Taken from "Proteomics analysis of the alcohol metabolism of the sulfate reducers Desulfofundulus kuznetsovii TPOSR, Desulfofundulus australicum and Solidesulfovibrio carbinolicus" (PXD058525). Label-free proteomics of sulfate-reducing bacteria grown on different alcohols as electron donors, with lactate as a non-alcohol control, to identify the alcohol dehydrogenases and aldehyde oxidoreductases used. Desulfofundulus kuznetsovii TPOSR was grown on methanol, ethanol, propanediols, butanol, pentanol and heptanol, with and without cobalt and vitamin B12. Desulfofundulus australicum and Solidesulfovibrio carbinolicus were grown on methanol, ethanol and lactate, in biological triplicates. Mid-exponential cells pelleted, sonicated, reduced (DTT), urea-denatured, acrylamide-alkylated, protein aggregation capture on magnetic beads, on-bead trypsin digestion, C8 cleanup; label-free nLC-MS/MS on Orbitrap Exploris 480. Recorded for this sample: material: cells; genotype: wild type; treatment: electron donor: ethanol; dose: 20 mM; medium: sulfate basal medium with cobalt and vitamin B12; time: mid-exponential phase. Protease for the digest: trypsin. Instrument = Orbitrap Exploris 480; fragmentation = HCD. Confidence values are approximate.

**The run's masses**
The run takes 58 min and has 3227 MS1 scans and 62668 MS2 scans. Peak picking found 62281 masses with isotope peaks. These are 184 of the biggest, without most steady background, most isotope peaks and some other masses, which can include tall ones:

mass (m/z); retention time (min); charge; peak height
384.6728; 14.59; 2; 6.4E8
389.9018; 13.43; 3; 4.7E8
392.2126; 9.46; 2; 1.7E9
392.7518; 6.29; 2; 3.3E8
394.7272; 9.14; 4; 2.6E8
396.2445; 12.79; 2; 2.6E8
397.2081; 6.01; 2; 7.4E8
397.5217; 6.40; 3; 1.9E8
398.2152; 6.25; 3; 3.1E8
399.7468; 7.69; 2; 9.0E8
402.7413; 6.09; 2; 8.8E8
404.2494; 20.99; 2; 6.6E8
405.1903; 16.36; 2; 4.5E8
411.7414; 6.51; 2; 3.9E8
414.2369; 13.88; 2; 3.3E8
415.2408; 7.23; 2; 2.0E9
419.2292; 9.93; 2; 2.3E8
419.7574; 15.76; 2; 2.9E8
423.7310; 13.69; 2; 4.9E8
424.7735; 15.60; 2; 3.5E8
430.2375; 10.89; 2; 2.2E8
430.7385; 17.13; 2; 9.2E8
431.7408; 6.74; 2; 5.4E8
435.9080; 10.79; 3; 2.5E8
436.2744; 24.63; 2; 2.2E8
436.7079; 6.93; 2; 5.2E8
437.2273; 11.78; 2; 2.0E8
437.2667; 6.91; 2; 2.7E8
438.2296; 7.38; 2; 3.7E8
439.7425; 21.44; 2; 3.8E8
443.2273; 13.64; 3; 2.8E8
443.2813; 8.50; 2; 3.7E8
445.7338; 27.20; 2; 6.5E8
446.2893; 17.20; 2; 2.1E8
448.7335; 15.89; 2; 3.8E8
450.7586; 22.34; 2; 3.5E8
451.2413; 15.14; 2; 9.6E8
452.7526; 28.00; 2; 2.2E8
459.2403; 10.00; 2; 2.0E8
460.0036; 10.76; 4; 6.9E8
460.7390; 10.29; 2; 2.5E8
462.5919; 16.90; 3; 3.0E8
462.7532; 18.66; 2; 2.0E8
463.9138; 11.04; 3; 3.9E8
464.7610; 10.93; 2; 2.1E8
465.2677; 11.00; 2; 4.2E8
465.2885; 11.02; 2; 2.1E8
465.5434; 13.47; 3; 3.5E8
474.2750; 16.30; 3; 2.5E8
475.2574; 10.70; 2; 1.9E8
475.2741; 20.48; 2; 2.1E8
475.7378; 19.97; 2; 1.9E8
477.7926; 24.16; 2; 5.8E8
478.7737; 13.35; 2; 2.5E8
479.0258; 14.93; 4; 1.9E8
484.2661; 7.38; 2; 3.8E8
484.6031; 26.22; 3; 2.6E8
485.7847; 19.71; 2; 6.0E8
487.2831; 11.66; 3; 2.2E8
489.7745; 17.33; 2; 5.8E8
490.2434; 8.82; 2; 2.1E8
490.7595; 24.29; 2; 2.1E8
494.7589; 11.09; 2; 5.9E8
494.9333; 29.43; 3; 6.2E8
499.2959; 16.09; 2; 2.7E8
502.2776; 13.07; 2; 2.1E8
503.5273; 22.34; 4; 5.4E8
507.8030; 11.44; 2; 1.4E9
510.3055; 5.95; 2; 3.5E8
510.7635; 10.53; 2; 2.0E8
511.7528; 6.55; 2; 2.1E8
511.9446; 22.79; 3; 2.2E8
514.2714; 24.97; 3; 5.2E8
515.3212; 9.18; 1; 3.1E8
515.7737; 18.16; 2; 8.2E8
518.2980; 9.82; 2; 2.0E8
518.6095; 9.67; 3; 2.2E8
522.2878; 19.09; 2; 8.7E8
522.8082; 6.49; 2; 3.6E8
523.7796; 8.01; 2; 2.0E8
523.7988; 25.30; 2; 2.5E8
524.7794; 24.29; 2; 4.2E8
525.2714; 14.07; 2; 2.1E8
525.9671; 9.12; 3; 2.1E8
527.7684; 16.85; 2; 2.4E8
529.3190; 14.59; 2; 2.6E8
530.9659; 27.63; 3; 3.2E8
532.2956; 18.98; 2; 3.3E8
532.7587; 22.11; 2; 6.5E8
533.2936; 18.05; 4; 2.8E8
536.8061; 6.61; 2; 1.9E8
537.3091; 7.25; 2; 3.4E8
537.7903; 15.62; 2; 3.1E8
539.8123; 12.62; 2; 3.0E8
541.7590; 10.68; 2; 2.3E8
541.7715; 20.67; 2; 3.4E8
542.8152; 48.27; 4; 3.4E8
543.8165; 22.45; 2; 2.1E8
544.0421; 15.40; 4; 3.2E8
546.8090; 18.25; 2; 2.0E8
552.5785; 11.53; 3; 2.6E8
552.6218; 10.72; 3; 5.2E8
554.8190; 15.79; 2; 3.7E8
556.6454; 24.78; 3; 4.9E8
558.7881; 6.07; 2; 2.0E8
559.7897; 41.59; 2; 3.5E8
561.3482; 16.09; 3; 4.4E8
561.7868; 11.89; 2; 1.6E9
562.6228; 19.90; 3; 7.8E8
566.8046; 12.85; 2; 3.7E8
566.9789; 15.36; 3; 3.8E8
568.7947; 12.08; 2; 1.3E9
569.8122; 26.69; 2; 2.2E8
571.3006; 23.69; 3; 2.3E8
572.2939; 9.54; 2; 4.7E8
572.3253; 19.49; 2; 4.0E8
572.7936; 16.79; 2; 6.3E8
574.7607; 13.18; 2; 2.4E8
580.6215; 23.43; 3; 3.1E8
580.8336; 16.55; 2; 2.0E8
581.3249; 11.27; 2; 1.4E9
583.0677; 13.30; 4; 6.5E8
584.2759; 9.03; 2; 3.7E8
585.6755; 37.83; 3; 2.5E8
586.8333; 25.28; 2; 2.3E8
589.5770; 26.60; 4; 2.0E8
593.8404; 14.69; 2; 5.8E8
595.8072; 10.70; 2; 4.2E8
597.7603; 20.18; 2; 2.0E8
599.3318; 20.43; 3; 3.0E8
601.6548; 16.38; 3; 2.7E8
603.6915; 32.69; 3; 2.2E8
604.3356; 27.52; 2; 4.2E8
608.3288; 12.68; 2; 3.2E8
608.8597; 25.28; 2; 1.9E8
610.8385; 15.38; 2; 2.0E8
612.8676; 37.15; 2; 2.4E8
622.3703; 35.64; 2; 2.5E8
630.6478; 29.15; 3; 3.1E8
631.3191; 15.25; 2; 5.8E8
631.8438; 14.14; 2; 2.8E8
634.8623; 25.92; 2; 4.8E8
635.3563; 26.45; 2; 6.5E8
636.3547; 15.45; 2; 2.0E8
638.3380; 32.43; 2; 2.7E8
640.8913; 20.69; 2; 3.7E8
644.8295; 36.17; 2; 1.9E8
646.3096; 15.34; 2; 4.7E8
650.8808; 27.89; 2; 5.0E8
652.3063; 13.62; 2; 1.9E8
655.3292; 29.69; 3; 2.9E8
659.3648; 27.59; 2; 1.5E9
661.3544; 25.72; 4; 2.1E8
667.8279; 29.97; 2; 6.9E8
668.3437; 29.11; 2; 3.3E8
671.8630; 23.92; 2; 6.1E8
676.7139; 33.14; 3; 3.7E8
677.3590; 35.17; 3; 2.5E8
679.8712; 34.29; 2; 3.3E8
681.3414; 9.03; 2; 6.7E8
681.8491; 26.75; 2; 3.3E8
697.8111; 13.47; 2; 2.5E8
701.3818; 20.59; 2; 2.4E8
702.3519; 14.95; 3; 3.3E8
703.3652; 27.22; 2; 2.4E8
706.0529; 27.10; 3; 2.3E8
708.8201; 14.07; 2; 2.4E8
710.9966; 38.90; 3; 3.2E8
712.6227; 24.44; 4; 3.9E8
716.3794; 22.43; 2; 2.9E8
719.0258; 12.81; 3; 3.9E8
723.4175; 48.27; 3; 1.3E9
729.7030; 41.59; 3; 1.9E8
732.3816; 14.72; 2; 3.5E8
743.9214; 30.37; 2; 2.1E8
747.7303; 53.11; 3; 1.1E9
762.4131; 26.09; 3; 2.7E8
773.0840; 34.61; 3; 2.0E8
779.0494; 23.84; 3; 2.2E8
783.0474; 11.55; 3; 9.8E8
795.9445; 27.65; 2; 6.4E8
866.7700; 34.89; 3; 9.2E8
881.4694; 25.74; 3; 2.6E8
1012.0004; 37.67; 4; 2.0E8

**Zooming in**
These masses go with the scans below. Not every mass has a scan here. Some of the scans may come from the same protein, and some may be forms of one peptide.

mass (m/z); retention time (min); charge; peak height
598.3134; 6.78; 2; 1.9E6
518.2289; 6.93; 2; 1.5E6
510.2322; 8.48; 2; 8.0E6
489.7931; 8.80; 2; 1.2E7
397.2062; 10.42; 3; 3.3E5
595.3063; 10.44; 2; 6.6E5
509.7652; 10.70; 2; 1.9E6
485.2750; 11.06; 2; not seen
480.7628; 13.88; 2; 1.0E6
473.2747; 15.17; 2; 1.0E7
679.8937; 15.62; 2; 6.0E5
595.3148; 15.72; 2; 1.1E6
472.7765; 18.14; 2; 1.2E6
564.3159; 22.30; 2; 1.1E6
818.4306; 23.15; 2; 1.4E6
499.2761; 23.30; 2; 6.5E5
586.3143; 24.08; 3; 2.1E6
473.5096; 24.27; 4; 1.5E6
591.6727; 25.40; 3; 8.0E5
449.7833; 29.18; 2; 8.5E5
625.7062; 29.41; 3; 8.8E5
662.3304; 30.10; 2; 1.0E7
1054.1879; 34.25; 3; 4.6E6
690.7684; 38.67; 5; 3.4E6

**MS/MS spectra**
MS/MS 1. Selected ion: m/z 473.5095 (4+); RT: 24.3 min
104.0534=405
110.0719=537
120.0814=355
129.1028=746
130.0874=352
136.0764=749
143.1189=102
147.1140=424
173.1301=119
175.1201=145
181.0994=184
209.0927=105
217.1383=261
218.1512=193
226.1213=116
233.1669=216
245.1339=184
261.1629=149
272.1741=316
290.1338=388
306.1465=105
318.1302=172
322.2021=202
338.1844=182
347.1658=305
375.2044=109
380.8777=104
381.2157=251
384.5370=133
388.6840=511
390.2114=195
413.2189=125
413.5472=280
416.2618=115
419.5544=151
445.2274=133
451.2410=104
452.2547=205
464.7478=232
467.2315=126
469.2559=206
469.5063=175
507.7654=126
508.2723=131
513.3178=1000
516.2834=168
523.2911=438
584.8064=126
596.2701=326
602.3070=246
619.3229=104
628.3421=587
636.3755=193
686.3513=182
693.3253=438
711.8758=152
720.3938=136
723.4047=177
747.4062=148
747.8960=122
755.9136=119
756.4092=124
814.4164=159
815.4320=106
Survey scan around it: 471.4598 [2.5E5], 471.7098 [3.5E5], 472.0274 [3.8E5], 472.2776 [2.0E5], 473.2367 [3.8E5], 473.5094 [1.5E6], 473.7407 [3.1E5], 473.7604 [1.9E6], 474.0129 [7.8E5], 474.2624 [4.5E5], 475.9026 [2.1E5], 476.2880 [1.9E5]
Ions assigned: 147.1140 [y1], 218.1512 [y2], 381.2157 [y3], 452.2547 [y4], 523.2911 [y5], 636.3755 [y6], 723.4047 [y7], 602.3070 [y11(2+)], 516.2834 [b9(2+)], 390.2114 [b10(3+)], 720.3938 [b13(2+)], 755.9136 [b14(2+)], 129.1028 [y1-18], 130.0874 [y1-17], 226.1213 [b2-17], 507.7654 [b9-17(2+)], 619.3229 [b11-18(2+)], 711.8758 [b13-17(2+)], 469.2559 [parent-17(4+)], 306.1465 [int(AAY)], 338.1844 [int(HSL)], 110.0719 [Imm-H], 120.0814 [Imm-F], 136.0764 [Imm-Y], 469.5063 [parent-17(4+) 13C], 756.4092 [b14(2+) 13C]
Peptide: KNKFGLDIDHSLAAYAK (prob. 99%)
Protein: Diaminopimelate decarboxylase (lysA, A0A4P6HKB5, Solidesulfovibrio carbinolicus)

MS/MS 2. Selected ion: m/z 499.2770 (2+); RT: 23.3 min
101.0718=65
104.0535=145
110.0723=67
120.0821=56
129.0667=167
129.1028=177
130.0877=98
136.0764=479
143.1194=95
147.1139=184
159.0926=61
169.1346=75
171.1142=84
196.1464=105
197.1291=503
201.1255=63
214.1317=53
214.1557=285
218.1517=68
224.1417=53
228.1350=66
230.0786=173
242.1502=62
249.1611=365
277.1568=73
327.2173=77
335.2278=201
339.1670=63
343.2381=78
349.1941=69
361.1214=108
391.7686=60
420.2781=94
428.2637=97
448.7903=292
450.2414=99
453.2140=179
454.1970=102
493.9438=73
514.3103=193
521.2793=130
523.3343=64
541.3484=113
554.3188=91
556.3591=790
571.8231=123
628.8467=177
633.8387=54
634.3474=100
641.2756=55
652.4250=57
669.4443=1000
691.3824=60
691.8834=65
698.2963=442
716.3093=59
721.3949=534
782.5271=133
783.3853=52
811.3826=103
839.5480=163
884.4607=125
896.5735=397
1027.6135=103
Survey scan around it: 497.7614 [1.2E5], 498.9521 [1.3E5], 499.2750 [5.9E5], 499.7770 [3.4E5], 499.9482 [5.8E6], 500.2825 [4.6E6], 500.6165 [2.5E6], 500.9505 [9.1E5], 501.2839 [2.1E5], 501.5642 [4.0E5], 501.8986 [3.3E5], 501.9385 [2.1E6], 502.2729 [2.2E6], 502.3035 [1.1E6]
Ions assigned: 147.1139 [y1], 218.1517 [y2], 349.1941 [y3], 450.2414 [y4], 521.2793 [y5], 721.3949 [y7], 884.4607 [y8], 277.1568 [b2], 129.1028 [y1-18], 130.0877 [y1-17], 201.1255 [y2-17], 249.1611 [a2], 104.0535 [Imm-M], 136.0764 [Imm-Y]
Peptide: LYSIATMAK (prob. 99%)
Protein: MerR family transcriptional regulator (C3Y92_01300, A0A4P6HRD8, Solidesulfovibrio carbinolicus)
Further peaks fit a co-eluting peptide: QINDMGGILGRPVK [z=3] - 242.1502 [b2], 343.2381 [y3], 556.3591 [y5], 669.4443 [y6], 716.3093 [b7], 782.5271 [y7], 839.5480 [y8], 896.5735 [y9], 1027.6135 [y10]

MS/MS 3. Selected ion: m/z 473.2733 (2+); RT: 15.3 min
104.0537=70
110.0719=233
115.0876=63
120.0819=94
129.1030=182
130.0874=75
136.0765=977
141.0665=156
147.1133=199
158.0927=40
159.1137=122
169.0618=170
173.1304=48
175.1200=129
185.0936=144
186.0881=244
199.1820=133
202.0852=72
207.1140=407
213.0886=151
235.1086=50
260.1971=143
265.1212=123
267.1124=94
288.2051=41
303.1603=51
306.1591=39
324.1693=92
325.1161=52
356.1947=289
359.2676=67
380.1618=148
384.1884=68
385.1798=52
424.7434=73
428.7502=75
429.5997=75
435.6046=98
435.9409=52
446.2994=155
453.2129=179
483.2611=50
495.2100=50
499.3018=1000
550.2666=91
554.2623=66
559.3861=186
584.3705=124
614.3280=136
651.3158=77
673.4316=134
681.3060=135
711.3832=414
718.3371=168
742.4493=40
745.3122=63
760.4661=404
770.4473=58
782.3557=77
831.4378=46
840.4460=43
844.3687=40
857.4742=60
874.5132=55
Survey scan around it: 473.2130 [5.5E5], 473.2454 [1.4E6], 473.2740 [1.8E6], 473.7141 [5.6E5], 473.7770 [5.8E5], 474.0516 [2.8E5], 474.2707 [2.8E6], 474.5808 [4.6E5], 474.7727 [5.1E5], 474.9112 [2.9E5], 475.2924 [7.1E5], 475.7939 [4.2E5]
Ions assigned: 147.1133 [y1], 260.1971 [y2], 359.2676 [y3], 446.2994 [y4], 559.3861 [y5], 673.4316 [y6], 760.4661 [y7], 874.5132 [y8], 186.0881 [b2], 129.1030 [y1-18], 130.0874 [y1-17], 742.4493 [y7-18], 857.4742 [y8-17], 428.7502 [y8-18(2+)], 169.0618 [b2-17], 158.0927 [a2]
Peptide: ANSNLSVLK (prob. 99%)
Protein: Diaminopimelate decarboxylase (lysA, A0A4P6HKB5, Solidesulfovibrio carbinolicus)

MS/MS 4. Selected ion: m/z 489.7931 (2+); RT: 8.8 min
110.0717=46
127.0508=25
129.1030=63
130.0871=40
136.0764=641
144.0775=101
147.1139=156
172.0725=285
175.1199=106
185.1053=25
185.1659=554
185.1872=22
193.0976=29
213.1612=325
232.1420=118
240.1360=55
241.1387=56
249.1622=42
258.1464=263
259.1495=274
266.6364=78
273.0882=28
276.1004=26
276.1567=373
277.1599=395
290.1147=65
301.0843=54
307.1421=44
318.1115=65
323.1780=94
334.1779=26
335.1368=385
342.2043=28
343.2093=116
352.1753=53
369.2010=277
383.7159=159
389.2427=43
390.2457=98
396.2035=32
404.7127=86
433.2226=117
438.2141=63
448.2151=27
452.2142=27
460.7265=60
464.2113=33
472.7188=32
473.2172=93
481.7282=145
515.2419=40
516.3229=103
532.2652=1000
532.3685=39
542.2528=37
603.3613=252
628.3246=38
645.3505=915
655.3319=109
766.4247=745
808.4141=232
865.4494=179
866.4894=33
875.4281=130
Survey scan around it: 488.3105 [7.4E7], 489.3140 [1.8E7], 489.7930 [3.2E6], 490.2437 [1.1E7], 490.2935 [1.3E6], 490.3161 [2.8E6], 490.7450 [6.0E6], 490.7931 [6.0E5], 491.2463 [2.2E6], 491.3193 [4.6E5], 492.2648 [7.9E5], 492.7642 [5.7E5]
Ions assigned: 175.1199 [y1], 516.3229 [y5], 603.3613 [y6], 766.4247 [y7], 383.7159 [y7(2+)], 213.1612 [b2], 343.2093 [y3-17], 185.1659 [a2], 136.0764 [Imm-Y]
Peptide: IVYSGVGKR (prob. 55%)
Protein: Diaminopimelate decarboxylase (lysA, A0A4P6HKB5, Solidesulfovibrio carbinolicus), if the peptide is right
Further peaks fit a co-eluting peptide: NGYIYHGR [z=2] - 172.0725 [b2], 232.1420 [y2], 335.1368 [b3], 369.2010 [y3], 532.2652 [y4], 645.3505 [y5], 808.4141 [y6]

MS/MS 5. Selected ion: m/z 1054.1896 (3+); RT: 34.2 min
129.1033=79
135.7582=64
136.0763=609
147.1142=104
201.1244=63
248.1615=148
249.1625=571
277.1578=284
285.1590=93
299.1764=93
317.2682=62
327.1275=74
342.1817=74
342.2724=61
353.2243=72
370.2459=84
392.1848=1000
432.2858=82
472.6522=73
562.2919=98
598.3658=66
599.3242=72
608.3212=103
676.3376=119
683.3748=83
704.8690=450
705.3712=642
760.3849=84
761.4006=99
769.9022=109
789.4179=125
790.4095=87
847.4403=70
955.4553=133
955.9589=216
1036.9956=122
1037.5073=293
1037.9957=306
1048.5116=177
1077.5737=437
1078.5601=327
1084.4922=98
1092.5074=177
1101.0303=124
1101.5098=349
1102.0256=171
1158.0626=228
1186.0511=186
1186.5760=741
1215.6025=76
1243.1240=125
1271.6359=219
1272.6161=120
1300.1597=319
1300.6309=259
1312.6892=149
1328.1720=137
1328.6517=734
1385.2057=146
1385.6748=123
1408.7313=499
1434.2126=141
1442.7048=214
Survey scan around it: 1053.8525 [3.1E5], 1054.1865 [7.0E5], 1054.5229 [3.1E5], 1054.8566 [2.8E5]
Ions assigned: 147.1142 [y1], 248.1615 [y2], 432.2858 [y4], 1077.5737 [y10], 1408.7313 [y13], 704.8690 [y13(2+)], 955.4553 [y17(2+)], 1036.9956 [y18(2+)], 1101.5098 [y19(2+)], 1158.0626 [y20(2+)], 1186.5760 [y21(2+)], 1243.1240 [y22(2+)], 1271.6359 [y23(2+)], 1328.6517 [y25(2+)], 1385.2057 [y26(2+)], 1442.7048 [y27(2+)], 277.1578 [b2], 392.1848 [b3], 562.2919 [b5], 676.3376 [b7], 789.4179 [b8], 1272.6161 [b23(2+)], 129.1033 [y1-18], 760.3849 [y14-18(2+)], 1092.5074 [y19-18(2+)], 1434.2126 [y27-17(2+)], 249.1625 [a2], 1048.5116 [parent-17(3+)], 285.1590 [int(LGGG)], 136.0763 [Imm-Y], 705.3712 [y13(2+) 13C], 955.9589 [y17(2+) 13C]
Peptide: YLDLGGGLGIQ(deam)YNEEEPPHPSEFGQALTK (prob. 65%); or YLDLGGGLGIQYN(deam)EEEPPHPSEFGQALTK (prob. 20%)
These differ only in where the modification sits.
Protein: Diaminopimelate decarboxylase (lysA, A0A4P6HKB5, Solidesulfovibrio carbinolicus)

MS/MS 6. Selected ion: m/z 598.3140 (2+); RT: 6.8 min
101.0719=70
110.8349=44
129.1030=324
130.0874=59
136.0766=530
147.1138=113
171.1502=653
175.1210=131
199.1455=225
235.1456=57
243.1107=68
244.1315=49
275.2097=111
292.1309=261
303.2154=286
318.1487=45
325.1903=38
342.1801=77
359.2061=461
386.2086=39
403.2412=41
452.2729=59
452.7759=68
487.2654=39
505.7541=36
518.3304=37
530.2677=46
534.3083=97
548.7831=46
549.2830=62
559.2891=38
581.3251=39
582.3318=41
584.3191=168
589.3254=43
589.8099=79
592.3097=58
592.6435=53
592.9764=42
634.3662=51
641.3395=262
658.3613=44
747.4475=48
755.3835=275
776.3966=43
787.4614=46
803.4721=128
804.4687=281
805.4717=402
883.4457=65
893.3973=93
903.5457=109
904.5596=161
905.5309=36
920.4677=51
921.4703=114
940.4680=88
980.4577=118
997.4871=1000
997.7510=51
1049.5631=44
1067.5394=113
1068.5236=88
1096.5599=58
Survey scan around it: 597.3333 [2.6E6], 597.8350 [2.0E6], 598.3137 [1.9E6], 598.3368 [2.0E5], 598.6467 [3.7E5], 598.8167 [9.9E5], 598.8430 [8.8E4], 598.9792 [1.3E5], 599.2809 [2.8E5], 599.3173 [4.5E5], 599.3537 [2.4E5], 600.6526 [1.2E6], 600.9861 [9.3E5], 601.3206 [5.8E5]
Ions assigned: 175.1210 [y1], 359.2061 [y3], 487.2654 [y4], 584.3191 [y5], 641.3395 [y6], 755.3835 [y7], 883.4457 [y8], 940.4680 [y9], 997.4871 [y10], 1096.5599 [y11], 548.7831 [y11(2+)], 199.1455 [b2], 342.1801 [y3-17], 980.4577 [y10-17], 171.1502 [a2], 589.8099 [parent-17(2+)], 243.1107 [int(QN)], 101.0719 [Imm-Q], 549.2830 [y11(2+) 13C]
Peptide: VVGGQNGPQPSR (prob. 99%)
Protein: Glycosyltransferase (C3Y92_20270, A0A4P6I652, Solidesulfovibrio carbinolicus)

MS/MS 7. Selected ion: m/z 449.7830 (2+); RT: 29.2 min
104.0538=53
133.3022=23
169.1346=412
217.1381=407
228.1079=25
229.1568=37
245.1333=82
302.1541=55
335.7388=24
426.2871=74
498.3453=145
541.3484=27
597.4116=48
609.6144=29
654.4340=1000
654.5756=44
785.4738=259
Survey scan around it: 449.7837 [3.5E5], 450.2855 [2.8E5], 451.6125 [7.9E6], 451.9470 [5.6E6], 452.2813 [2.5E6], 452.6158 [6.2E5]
Ions assigned: 597.4116 [y5], 654.4340 [y6], 245.1333 [b2], 302.1541 [b3], 217.1381 [a2], 104.0538 [Imm-M]
Peptide: MLGLLPVR (prob. 85%)
Protein: Biotin synthase (SAMN02745219_01454, A0A1M6FGA5, Desulfofundulus thermosubterraneus)

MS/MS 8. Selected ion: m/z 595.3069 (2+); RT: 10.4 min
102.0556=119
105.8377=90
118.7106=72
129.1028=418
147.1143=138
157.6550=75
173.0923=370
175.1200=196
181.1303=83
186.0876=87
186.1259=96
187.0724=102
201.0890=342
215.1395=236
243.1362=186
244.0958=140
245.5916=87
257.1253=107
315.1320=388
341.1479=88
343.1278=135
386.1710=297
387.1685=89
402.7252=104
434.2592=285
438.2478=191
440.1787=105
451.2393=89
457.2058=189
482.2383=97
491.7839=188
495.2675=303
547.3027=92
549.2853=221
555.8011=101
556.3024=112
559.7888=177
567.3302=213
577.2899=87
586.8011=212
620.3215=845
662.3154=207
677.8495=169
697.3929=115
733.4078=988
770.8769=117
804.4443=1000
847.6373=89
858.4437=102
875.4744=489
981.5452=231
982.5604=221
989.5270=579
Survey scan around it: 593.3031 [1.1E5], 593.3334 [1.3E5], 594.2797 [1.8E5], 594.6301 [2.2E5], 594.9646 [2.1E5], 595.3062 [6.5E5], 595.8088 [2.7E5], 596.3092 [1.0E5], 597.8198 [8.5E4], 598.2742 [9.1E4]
Ions assigned: 175.1200 [y1], 434.2592 [y3], 549.2853 [y4], 620.3215 [y5], 733.4078 [y6], 804.4443 [y7], 402.7252 [y7(2+)], 875.4744 [y8], 438.2478 [y8(2+)], 989.5270 [y9], 495.2675 [y9(2+)], 559.7888 [y10(2+)], 201.0890 [b2], 315.1320 [b3], 386.1710 [b4], 457.2058 [b5], 440.1787 [b5-17], 173.0923 [a2], 586.8011 [parent-17(2+)], 186.0876 [int(NA)], 187.0724 [int(AD)], 244.0958 [int(EN)], 257.1253 [int(NAA)], 102.0556 [Imm-E]
Peptide: AENAALADKMR (prob. 99%)
Protein: MerR family transcriptional regulator (C3Y92_01300, A0A4P6HRD8, Solidesulfovibrio carbinolicus)

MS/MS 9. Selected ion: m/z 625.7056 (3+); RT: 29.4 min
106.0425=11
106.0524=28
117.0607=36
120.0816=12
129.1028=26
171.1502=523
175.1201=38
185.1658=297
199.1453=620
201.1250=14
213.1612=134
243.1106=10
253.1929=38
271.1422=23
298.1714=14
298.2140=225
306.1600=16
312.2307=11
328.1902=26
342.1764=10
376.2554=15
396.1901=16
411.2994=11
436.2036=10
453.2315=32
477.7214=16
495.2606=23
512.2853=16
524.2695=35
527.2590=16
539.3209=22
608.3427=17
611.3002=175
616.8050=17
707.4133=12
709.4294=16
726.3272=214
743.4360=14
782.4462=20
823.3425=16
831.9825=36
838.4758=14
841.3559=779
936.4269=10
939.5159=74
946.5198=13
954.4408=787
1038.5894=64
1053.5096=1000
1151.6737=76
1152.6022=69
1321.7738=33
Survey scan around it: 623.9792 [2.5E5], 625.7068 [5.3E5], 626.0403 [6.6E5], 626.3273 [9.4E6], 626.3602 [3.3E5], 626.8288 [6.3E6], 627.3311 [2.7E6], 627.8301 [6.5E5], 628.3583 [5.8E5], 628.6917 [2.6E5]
Ions assigned: 376.2554 [y3], 539.3209 [y4], 709.4294 [y6], 838.4758 [y7], 939.5159 [y8], 1038.5894 [y9], 1151.6737 [y10], 1321.7738 [y12], 782.4462 [y15(2+)], 831.9825 [y16(2+)], 213.1612 [b2], 312.2307 [b3], 129.1028 [y1-18], 707.4133 [b8-17], 185.1658 [a2]
Peptide: VIVGNAGILVTEAVYTKK (prob. 90%)
Protein: Diaminopimelate decarboxylase (lysA, A0A4P6HKB5, Solidesulfovibrio carbinolicus)
Further peaks fit a co-eluting peptide: VVVIDDSAFMR [z=2] - 175.1201 [y1], 199.1453 [b2], 298.2140 [b3], 306.1600 [y2], 411.2994 [b4], 453.2315 [y3], 524.2695 [y4], 611.3002 [y5], 726.3272 [y6], 841.3559 [y7], 954.4408 [y8], 1053.5096 [y9]

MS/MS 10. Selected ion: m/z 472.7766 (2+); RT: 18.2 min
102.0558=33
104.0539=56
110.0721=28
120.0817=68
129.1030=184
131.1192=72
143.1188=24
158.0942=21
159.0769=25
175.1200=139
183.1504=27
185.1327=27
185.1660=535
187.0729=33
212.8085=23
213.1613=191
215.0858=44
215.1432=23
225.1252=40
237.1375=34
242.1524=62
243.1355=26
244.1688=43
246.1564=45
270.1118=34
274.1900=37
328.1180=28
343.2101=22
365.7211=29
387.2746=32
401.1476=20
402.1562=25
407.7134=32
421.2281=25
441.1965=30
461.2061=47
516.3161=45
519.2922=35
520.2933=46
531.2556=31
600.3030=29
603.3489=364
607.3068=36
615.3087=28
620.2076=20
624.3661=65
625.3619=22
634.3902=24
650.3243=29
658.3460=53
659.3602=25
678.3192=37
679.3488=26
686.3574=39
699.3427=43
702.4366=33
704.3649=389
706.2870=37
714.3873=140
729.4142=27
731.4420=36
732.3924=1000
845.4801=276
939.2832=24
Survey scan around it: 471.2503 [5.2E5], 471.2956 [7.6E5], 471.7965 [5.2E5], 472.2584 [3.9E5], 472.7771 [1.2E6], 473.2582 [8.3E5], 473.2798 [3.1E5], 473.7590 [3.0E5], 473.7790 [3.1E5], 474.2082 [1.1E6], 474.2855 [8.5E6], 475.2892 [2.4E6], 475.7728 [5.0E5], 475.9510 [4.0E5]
Ions assigned: 175.1200 [y1], 274.1900 [y2], 387.2746 [y3], 516.3161 [y4], 603.3489 [y5], 732.3924 [y6], 845.4801 [y7], 213.1613 [b2], 158.0942 [y1-17], 714.3873 [y6-18], 185.1660 [a2], 225.1252 [int(LE-18)], 243.1355 [int(LE)], 102.0558 [Imm-E]
Peptide: VLESELVR (prob. 99%)
Protein: MerR family transcriptional regulator (C3Y92_01300, A0A4P6HRD8, Solidesulfovibrio carbinolicus)

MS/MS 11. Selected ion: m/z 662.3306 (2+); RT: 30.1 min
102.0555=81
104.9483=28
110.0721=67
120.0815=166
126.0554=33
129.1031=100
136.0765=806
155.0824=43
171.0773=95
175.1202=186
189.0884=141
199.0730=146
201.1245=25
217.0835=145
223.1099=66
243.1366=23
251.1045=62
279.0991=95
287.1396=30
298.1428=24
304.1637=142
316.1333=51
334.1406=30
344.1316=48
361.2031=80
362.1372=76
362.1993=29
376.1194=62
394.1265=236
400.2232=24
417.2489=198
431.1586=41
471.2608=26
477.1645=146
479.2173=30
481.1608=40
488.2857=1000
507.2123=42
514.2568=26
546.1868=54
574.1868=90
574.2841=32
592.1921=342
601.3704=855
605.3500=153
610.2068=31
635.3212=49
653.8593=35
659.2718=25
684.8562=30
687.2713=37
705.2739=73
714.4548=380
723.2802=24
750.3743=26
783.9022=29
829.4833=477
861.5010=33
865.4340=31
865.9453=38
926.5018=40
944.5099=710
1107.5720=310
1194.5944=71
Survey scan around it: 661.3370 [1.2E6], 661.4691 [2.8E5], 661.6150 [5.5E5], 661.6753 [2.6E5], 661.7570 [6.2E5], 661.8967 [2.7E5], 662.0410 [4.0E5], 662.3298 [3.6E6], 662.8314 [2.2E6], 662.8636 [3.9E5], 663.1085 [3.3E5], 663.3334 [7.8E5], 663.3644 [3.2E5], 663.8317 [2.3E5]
Ions assigned: 175.1202 [y1], 304.1637 [y2], 417.2489 [y3], 488.2857 [y4], 601.3704 [y5], 714.4548 [y6], 829.4833 [y7], 944.5099 [y8], 1107.5720 [y9], 217.0835 [b2], 610.2068 [b5], 287.1396 [y2-17], 400.2232 [y3-17], 471.2608 [y4-17], 926.5018 [y8-18], 199.0730 [b2-18], 362.1372 [b3-18], 477.1645 [b4-18], 592.1921 [b5-18], 705.2739 [b6-18], 102.0555 [a1], 189.0884 [a2], 223.1099 [int(SY-28)], 243.1366 [int(LE)], 251.1045 [int(SY)], 279.0991 [int(YD)], 394.1265 [int(YDD)], 481.1608 [int(SYDD)], 507.2123 [int(YDDL)], 136.0765 [Imm-Y]
Peptide: ESYDDLIALER (prob. 99%)
Protein: Diaminopimelate decarboxylase (lysA, A0A4P6HKB5, Solidesulfovibrio carbinolicus)

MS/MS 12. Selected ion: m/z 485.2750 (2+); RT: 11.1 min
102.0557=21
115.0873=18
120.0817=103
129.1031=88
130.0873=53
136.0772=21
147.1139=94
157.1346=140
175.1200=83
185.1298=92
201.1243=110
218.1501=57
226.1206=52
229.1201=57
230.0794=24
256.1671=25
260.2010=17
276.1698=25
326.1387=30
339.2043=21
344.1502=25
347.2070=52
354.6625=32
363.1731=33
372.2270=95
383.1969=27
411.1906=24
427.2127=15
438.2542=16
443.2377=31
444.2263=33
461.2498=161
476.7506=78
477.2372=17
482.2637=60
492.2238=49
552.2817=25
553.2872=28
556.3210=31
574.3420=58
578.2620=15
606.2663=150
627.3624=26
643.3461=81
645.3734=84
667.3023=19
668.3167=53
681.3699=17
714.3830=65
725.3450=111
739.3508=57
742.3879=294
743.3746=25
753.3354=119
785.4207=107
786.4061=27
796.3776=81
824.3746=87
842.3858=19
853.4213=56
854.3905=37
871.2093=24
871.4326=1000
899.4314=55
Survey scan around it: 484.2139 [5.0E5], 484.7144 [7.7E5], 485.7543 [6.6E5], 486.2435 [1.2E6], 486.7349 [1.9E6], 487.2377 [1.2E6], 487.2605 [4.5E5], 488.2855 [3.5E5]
Ions assigned: 147.1139 [y1], 372.2270 [y3], 643.3461 [y6], 714.3830 [y7], 785.4207 [y8], 185.1298 [b2], 256.1671 [b3], 129.1031 [y1-18], 130.0873 [y1-17], 157.1346 [a2]
Peptide: ALAAGVDPQK (prob. 99%)
Protein: Diaminopimelate decarboxylase (lysA, A0A4P6HKB5, Solidesulfovibrio carbinolicus)

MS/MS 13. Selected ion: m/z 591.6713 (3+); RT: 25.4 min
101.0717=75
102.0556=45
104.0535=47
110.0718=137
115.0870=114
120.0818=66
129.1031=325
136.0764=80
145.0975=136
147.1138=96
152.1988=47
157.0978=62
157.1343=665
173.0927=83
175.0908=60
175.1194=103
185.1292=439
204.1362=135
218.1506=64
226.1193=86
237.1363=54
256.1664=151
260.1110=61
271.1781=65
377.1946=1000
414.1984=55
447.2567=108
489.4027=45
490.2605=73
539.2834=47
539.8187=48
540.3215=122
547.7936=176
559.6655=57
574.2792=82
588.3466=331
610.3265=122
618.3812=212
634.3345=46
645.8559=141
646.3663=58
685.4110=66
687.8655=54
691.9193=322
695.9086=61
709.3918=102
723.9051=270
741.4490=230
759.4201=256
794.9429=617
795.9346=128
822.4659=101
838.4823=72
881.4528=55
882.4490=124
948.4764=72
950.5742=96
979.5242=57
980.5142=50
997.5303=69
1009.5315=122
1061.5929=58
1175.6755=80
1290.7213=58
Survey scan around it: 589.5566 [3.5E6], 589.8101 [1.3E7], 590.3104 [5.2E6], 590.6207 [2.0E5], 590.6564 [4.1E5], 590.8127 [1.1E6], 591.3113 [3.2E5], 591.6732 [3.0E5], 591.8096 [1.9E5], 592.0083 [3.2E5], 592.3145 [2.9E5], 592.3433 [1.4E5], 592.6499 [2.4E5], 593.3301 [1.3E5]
Compared with scan 12, this peptide measures about 803.46 Da heavier. Shared peaks include scan 12's b2, b3 and y1. Shifted by that mass: that scan's y3 to 1175.6755 (y11 here).
Ions assigned: 147.1138 [y1], 204.1362 [y2], 447.2567 [y5], 610.3265 [y6], 709.3918 [y7], 822.4659 [y8], 950.5742 [y9], 539.8187 [y10(2+)], 1175.6755 [y11], 588.3466 [y11(2+)], 1290.7213 [y12], 645.8559 [y12(2+)], 723.9051 [y14(2+)], 759.4201 [y15(2+)], 794.9429 [y16(2+)], 185.1292 [b2], 256.1664 [b3], 129.1031 [y1-18], 1061.5929 [y10-17], 157.1343 [a2], 157.0978 [int(GV)], 226.1193 [int(PQ)], 101.0717 [Imm-Q], 136.0764 [Imm-Y]
Peptide: ALAAGVDPQKIVYSGVGK (prob. 99%)
Protein: Diaminopimelate decarboxylase (lysA, A0A4P6HKB5, Solidesulfovibrio carbinolicus)

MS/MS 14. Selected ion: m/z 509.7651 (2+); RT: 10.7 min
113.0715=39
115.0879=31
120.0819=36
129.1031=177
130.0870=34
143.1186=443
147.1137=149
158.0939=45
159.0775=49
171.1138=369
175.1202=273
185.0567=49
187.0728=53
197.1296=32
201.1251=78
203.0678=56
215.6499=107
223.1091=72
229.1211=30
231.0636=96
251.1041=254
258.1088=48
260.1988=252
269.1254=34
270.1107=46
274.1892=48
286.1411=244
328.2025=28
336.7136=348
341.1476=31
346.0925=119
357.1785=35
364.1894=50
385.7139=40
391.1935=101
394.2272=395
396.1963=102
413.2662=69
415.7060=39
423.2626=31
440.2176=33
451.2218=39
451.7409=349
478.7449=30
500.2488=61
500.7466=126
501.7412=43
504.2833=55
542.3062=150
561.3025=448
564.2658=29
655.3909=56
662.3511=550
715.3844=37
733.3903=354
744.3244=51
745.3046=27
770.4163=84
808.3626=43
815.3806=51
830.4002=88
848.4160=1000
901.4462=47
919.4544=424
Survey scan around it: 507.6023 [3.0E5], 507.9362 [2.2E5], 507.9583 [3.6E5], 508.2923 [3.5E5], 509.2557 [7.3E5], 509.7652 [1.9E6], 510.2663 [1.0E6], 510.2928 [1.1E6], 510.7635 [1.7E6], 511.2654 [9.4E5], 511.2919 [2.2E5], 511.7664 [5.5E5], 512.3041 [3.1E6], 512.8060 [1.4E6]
Ions assigned: 175.1202 [y1], 391.1935 [y3], 504.2833 [y4], 561.3025 [y5], 662.3511 [y6], 733.3903 [y7], 848.4160 [y8], 919.4544 [y9], 171.1138 [b2], 286.1411 [b3], 357.1785 [b4], 158.0939 [y1-17], 715.3844 [y7-18], 830.4002 [y8-18], 415.7060 [y8-18(2+)], 901.4462 [y9-18], 451.2218 [y9-18(2+)], 440.2176 [b5-18], 143.1186 [a2], 159.0775 [int(TG)], 187.0728 [int(AD)], 201.1251 [int(LS)], 258.1088 [int(ADA)]
Peptide: VADATGLSER (prob. 99%)
Protein: Methyl-accepting chemotaxis protein (C3Y92_07575, A0A4P6HKQ3, Solidesulfovibrio carbinolicus)

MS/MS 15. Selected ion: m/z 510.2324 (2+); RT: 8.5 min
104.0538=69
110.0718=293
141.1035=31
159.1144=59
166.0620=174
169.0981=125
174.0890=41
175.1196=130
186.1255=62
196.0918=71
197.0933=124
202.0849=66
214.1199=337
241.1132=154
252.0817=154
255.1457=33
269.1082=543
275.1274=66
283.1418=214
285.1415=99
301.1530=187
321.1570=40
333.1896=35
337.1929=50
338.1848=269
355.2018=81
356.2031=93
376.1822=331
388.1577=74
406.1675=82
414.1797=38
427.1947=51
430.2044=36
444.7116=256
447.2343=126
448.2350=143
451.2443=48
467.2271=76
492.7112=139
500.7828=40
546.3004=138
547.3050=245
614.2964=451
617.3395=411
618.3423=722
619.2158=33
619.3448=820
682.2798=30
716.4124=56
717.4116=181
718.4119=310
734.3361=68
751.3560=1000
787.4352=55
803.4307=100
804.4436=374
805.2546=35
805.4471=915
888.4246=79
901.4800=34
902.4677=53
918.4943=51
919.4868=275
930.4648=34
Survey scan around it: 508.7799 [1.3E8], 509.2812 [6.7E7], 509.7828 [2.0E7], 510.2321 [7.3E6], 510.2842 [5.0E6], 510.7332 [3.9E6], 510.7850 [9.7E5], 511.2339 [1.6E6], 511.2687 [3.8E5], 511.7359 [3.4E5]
Ions assigned: 175.1196 [y1], 338.1848 [y2], 467.2271 [y3], 614.2964 [y4], 751.3560 [y5], 376.1822 [y5(2+)], 444.7116 [y6(2+)], 269.1082 [b2], 406.1675 [b3], 682.2798 [b5], 321.1570 [y2-17], 734.3361 [y5-17], 388.1577 [b3-18], 241.1132 [a2], 414.1797 [int(HFE)], 104.0538 [Imm-M], 110.0718 [Imm-H]
Peptide: MHHFEYR (prob. 99%)
Protein: Diaminopimelate decarboxylase (lysA, A0A4P6HKB5, Solidesulfovibrio carbinolicus)
Further peaks fit a co-eluting peptide: VNSVAVNASR [z=2] - 214.1199 [b2], 301.1530 [b3], 333.1896 [y3], 447.2343 [y4], 546.3004 [y5], 617.3395 [y6], 716.4124 [y7]

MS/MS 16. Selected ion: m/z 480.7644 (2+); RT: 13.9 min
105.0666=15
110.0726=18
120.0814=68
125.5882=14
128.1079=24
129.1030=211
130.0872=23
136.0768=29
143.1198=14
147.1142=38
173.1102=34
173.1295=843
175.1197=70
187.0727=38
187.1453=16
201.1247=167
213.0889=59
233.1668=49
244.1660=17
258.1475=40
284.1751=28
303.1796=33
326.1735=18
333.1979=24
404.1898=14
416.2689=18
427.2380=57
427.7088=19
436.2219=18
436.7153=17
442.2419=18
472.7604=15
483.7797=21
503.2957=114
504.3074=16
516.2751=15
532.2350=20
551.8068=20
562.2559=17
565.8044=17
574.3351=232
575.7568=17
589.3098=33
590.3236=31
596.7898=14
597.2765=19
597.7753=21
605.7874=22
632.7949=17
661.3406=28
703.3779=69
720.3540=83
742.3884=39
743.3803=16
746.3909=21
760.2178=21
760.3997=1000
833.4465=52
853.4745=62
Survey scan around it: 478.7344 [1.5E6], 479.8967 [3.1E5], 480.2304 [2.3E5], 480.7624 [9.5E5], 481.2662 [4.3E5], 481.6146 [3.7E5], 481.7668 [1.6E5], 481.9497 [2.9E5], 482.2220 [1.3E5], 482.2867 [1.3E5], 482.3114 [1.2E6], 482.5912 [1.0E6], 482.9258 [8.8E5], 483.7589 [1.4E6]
Ions assigned: 175.1197 [y1], 303.1796 [y3], 416.2689 [y4], 503.2957 [y5], 574.3351 [y6], 703.3779 [y7], 760.3997 [y8], 201.1247 [b2], 258.1475 [b3], 742.3884 [y8-18], 743.3803 [y8-17], 173.1295 [a2], 187.0727 [int(GE)]
Peptide: SIGEASLGAR (prob. 99%)
Protein: Methyl-accepting chemotaxis protein (C3Y92_07575, A0A4P6HKQ3, Solidesulfovibrio carbinolicus)

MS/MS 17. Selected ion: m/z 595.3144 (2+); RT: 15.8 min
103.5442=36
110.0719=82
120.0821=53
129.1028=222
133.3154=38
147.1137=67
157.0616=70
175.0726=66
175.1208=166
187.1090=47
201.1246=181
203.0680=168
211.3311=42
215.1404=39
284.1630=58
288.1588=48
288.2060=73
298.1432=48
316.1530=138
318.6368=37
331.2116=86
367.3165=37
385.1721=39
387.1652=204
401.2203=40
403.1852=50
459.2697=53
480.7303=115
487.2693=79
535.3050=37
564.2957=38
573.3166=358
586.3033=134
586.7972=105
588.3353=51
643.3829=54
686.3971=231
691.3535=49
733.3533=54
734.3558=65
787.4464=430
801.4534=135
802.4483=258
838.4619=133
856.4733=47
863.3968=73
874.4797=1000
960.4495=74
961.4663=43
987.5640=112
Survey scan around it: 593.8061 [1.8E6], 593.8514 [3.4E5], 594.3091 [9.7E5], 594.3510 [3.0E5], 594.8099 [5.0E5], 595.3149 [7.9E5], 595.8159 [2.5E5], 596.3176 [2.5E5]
Ions assigned: 175.1208 [y1], 331.2116 [y3], 459.2697 [y4], 573.3166 [y5], 686.3971 [y6], 787.4464 [y7], 874.4797 [y8], 987.5640 [y9], 203.0680 [b2], 316.1530 [b3], 403.1852 [b4], 856.4733 [y8-18], 298.1432 [b3-18], 385.1721 [b4-18], 175.0726 [a2], 288.1588 [a3], 586.7972 [parent-17(2+)], 201.1246 [int(IS)], 215.1404 [int(TL)]
Peptide: SDISTLNQGVR (prob. 99%)
Protein: Flagellin (C3Y92_14185, A0A4P6HSF9, Solidesulfovibrio carbinolicus)

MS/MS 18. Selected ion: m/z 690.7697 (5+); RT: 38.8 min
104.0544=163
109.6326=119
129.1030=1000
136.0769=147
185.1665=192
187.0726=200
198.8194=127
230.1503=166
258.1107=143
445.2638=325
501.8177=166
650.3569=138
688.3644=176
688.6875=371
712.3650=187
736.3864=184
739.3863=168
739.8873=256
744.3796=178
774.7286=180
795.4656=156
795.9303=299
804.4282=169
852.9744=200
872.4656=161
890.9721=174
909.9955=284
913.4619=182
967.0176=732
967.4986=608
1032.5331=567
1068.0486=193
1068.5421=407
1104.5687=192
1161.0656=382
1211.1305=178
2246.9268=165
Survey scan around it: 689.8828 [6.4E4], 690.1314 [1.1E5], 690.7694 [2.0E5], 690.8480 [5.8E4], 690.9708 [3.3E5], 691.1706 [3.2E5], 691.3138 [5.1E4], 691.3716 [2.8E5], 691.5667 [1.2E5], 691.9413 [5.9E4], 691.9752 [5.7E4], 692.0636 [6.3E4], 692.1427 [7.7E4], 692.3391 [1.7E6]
Ions assigned: 739.3863 [y12(2+)], 795.9303 [y13(2+)], 909.9955 [y15(2+)], 967.0176 [y16(2+)], 1032.5331 [y17(2+)], 688.6875 [y17(3+)], 1068.0486 [y18(2+)], 712.3650 [y18(3+)], 1161.0656 [y20(2+)], 230.1503 [b2], 804.4282 [b7], 258.1107 [int(DAA)], 104.0544 [Imm-M], 136.0769 [Imm-Y], 739.8873 [y12(2+) 13C], 1068.5421 [y18(2+) 13C]
Peptide: KTPSKDFIIVDAAMNDLIRPSLYDSYHAIR (prob. 90%)
Protein: Diaminopimelate decarboxylase (lysA, A0A4P6HKB5, Solidesulfovibrio carbinolicus)

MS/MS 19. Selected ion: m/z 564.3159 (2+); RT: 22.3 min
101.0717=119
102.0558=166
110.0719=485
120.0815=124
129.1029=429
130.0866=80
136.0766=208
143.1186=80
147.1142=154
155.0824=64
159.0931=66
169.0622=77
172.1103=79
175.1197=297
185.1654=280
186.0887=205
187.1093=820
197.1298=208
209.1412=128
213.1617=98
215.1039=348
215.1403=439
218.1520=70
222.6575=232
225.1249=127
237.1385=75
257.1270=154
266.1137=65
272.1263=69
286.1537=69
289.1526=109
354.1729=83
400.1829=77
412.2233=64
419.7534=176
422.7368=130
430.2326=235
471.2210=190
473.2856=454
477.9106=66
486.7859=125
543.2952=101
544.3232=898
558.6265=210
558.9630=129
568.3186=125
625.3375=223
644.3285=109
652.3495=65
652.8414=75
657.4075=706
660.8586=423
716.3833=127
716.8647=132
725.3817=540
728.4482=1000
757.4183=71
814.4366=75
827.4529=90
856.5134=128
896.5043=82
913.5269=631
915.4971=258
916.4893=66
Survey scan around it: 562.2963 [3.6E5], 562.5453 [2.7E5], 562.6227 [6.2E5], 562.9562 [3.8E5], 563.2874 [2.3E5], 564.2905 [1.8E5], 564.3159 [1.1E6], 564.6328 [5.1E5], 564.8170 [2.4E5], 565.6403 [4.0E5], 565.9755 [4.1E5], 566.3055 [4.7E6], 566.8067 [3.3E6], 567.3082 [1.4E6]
Ions assigned: 175.1197 [y1], 473.2856 [y4], 544.3232 [y5], 657.4075 [y6], 728.4482 [y7], 913.5269 [y9], 215.1039 [b2], 272.1263 [b3], 400.1829 [b4], 471.2210 [b5], 286.1537 [y2-17], 896.5043 [y9-17], 187.1093 [a2], 186.0887 [int(GQ)], 257.1270 [int(GQA)], 101.0717 [Imm-Q]
Peptide: DVGQAIAGIQR (prob. 99%)
Protein: Methyl-accepting chemotaxis protein (C3Y92_07575, A0A4P6HKQ3, Solidesulfovibrio carbinolicus)

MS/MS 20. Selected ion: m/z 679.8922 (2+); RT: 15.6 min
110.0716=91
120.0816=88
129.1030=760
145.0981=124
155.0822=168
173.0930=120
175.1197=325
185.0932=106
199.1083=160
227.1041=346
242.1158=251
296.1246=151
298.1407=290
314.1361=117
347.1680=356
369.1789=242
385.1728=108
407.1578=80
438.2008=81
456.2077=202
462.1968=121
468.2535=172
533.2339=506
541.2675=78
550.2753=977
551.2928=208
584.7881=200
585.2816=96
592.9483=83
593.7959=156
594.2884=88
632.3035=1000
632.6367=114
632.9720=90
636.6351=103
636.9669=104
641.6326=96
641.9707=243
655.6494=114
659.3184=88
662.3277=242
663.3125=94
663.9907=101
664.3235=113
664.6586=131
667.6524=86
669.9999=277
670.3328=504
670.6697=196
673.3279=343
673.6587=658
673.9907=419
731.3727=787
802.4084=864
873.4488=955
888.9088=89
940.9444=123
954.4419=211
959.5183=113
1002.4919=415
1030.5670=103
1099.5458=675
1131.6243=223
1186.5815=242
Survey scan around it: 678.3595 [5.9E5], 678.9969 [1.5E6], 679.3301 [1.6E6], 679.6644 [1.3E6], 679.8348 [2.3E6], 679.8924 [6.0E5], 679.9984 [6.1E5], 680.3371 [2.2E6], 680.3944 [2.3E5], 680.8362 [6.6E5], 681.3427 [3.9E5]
Ions assigned: 175.1197 [y1], 959.5183 [y10], 1030.5670 [y11], 1131.6243 [y12]
Peptide: KVTAGNLGTTLAGR (prob. 90%)
Protein: Methyl-accepting chemotaxis protein (C3Y92_07575, A0A4P6HKQ3, Solidesulfovibrio carbinolicus)
Further peaks fit a co-eluting peptide: ATSPEAAVVADGDR [z=2] - 173.0930 [b2], 347.1680 [y3], 462.1968 [y4], 533.2339 [y5], 632.3035 [y6], 731.3727 [y7], 802.4084 [y8], 1002.4919 [y10]

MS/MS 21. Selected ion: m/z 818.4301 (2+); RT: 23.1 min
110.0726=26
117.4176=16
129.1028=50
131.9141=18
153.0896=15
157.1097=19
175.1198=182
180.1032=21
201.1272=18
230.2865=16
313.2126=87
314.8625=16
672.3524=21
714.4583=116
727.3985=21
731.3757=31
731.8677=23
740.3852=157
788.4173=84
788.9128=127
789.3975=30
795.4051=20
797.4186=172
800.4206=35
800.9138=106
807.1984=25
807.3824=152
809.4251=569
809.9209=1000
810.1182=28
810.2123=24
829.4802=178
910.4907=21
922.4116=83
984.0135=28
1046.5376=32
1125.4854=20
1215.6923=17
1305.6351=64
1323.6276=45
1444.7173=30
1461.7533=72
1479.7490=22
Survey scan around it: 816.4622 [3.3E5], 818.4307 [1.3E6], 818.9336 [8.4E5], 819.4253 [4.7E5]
Relative to scan 11, the neutral mass is about 312.20 Da heavier. Recurring here: scan 11's y1, y6 and y7. Shifted by that mass: that scan's b5 to 922.4116 (b7 here).
Ions assigned: 175.1198 [y1], 714.4583 [y6], 829.4802 [y7], 1479.7490 [y12], 740.3852 [y12(2+)], 313.2126 [b2], 807.3824 [b6], 922.4116 [b7], 1461.7533 [b12], 731.3757 [b12(2+)], 157.1097 [y1-18], 1305.6351 [y11-18], 731.8677 [y12-17(2+)], 1444.7173 [b12-17], 809.4251 [parent-18(2+)], 809.9209 [parent-17(2+)]
Peptide: RRESYDDLIALER (prob. 90%)
Protein: Diaminopimelate decarboxylase (lysA, A0A4P6HKB5, Solidesulfovibrio carbinolicus)

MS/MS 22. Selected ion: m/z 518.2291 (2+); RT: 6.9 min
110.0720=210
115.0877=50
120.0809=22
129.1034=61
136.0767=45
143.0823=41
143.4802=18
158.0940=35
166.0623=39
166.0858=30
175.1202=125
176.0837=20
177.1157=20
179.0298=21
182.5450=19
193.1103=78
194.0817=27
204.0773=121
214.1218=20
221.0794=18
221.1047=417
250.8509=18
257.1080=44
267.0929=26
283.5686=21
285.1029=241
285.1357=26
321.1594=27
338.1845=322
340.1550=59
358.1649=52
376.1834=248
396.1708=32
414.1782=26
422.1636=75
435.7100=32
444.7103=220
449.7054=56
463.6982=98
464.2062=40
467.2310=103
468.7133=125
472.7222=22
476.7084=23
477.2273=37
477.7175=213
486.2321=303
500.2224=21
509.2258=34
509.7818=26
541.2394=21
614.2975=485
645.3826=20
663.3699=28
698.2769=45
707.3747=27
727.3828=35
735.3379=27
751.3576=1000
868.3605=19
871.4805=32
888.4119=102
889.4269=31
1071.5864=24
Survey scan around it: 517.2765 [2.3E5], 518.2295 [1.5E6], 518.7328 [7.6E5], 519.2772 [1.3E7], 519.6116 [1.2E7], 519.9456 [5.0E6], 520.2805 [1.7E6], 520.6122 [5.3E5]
Relative to scan 15, this peptide measures about 15.99 Da heavier. Shared peaks include scan 15's y1, y2, y3, y4, y5, y5(2+) and y6(2+). Shifted by that mass: that scan's b2 to 285.1029, b3 to 422.1636, b5 to 698.2769.
Ions assigned: 175.1202 [y1], 338.1845 [y2], 467.2310 [y3], 614.2975 [y4], 751.3576 [y5], 376.1834 [y5(2+)], 888.4119 [y6], 444.7103 [y6(2+)], 285.1029 [b2], 422.1636 [b3], 698.2769 [b5], 158.0940 [y1-17], 321.1594 [y2-17], 435.7100 [y6-18(2+)], 221.1047 [b2-64], 267.0929 [b2-18], 358.1649 [b3-64], 257.1080 [a2], 486.2321 [parent-64(2+)], 509.2258 [parent-18(2+)], 285.1357 [int(HF)], 396.1708 [int(HFE-18)], 414.1782 [int(HFE)], 110.0720 [Imm-H], 120.0809 [Imm-F], 136.0767 [Imm-Y]
Peptide: M(ox)HHFEYR (prob. 99%)
Protein: Diaminopimelate decarboxylase (lysA, A0A4P6HKB5, Solidesulfovibrio carbinolicus)

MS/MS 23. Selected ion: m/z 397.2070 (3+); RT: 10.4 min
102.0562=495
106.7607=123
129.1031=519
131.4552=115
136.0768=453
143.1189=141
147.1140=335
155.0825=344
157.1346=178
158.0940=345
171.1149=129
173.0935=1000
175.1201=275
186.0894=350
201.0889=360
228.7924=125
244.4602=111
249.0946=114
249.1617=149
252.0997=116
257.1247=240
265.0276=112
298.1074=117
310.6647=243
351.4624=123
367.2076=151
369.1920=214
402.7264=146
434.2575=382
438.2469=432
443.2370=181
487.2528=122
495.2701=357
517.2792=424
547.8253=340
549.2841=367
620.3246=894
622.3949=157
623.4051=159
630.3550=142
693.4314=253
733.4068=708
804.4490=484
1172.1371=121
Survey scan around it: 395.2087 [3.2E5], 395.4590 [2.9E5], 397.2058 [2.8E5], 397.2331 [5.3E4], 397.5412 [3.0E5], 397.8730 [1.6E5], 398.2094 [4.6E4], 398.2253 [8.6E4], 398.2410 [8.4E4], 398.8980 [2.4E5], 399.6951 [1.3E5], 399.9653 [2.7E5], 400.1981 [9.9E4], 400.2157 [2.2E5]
Same neutral mass as scan 8, in a different charge state and at about the same time. Shared peaks include scan 8's y3, y4, y5, y6, y7, y7(2+), y8(2+) and y9(2+).
Ions assigned: 175.1201 [y1], 434.2575 [y3], 549.2841 [y4], 620.3246 [y5], 310.6647 [y5(2+)], 733.4068 [y6], 367.2076 [y6(2+)], 804.4490 [y7], 402.7264 [y7(2+)], 438.2469 [y8(2+)], 495.2701 [y9(2+)], 201.0889 [b2], 158.0940 [y1-17], 298.1074 [b3-17], 173.0935 [a2], 186.0894 [int(NA)], 257.1247 [int(NAA)], 102.0562 [Imm-E]
Peptide: AENAALADKMR (prob. 99%)
Protein: MerR family transcriptional regulator (C3Y92_01300, A0A4P6HRD8, Solidesulfovibrio carbinolicus)

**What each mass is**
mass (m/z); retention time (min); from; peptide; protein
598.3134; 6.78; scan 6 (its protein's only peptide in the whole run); VVGGQNGPQPSR; Glycosyltransferase (A0A4P6I652) (rests on one peptide)
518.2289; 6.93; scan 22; M(ox)HHFEYR; lysA
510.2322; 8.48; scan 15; MHHFEYR; lysA
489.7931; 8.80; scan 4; IVYSGVGKR (uncertain); lysA, if the peptide is right
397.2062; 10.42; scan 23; AENAALADKMR; MerR family transcriptional regulator (A0A4P6HRD8)
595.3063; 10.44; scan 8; AENAALADKMR; MerR family transcriptional regulator (A0A4P6HRD8)
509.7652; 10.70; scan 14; VADATGLSER; Methyl-accepting chemotaxis protein (A0A4P6HKQ3)
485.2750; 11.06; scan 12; ALAAGVDPQK; lysA
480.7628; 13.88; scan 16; SIGEASLGAR; Methyl-accepting chemotaxis protein (A0A4P6HKQ3)
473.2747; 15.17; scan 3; ANSNLSVLK; lysA
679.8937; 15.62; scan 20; KVTAGNLGTTLAGR; Methyl-accepting chemotaxis protein (A0A4P6HKQ3)
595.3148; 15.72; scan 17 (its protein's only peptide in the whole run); SDISTLNQGVR; Flagellin (A0A4P6HSF9) (rests on one peptide)
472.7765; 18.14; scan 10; VLESELVR; MerR family transcriptional regulator (A0A4P6HRD8)
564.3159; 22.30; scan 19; DVGQAIAGIQR; Methyl-accepting chemotaxis protein (A0A4P6HKQ3)
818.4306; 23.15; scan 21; RRESYDDLIALER; lysA
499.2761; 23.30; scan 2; LYSIATMAK; MerR family transcriptional regulator (A0A4P6HRD8)
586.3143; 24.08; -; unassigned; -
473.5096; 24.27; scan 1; KNKFGLDIDHSLAAYAK; lysA
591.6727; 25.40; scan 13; ALAAGVDPQKIVYSGVGK; lysA
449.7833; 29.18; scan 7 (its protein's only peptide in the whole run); MLGLLPVR; Biotin synthase (A0A1M6FGA5) (rests on one peptide)
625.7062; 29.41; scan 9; VIVGNAGILVTEAVYTKK; lysA
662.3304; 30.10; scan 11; ESYDDLIALER; lysA
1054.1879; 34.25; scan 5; YLDLGGGLGIQ(deam)YNEEEPPHPSEFGQALTK (site uncertain); lysA
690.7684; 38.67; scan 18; KTPSKDFIIVDAAMNDLIRPSLYDSYHAIR; lysA

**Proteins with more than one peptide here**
- Scans 1, 3, 5, 9, 11, 12, 13, 15, 18, 21 and 22: 10 peptides of Diaminopimelate decarboxylase (lysA, A0A4P6HKB5, Solidesulfovibrio carbinolicus). These scans cover residues 1-7, 61-69, 89-106, 168-184, 233-261, 277-323 and 400-412 of its 412 residues. Scan 4 may belong here too.
- Scans 2, 8, 10 and 23: 3 peptides of MerR family transcriptional regulator (C3Y92_01300, A0A4P6HRD8, Solidesulfovibrio carbinolicus). These scans cover residues 6-14 and 157-175 of its 201 residues.
- Scans 14, 16, 19 and 20: 4 peptides of Methyl-accepting chemotaxis protein (C3Y92_07575, A0A4P6HKQ3, Solidesulfovibrio carbinolicus). These scans cover residues 322-335, 511-520, 654-664 and 680-689 of its 784 residues.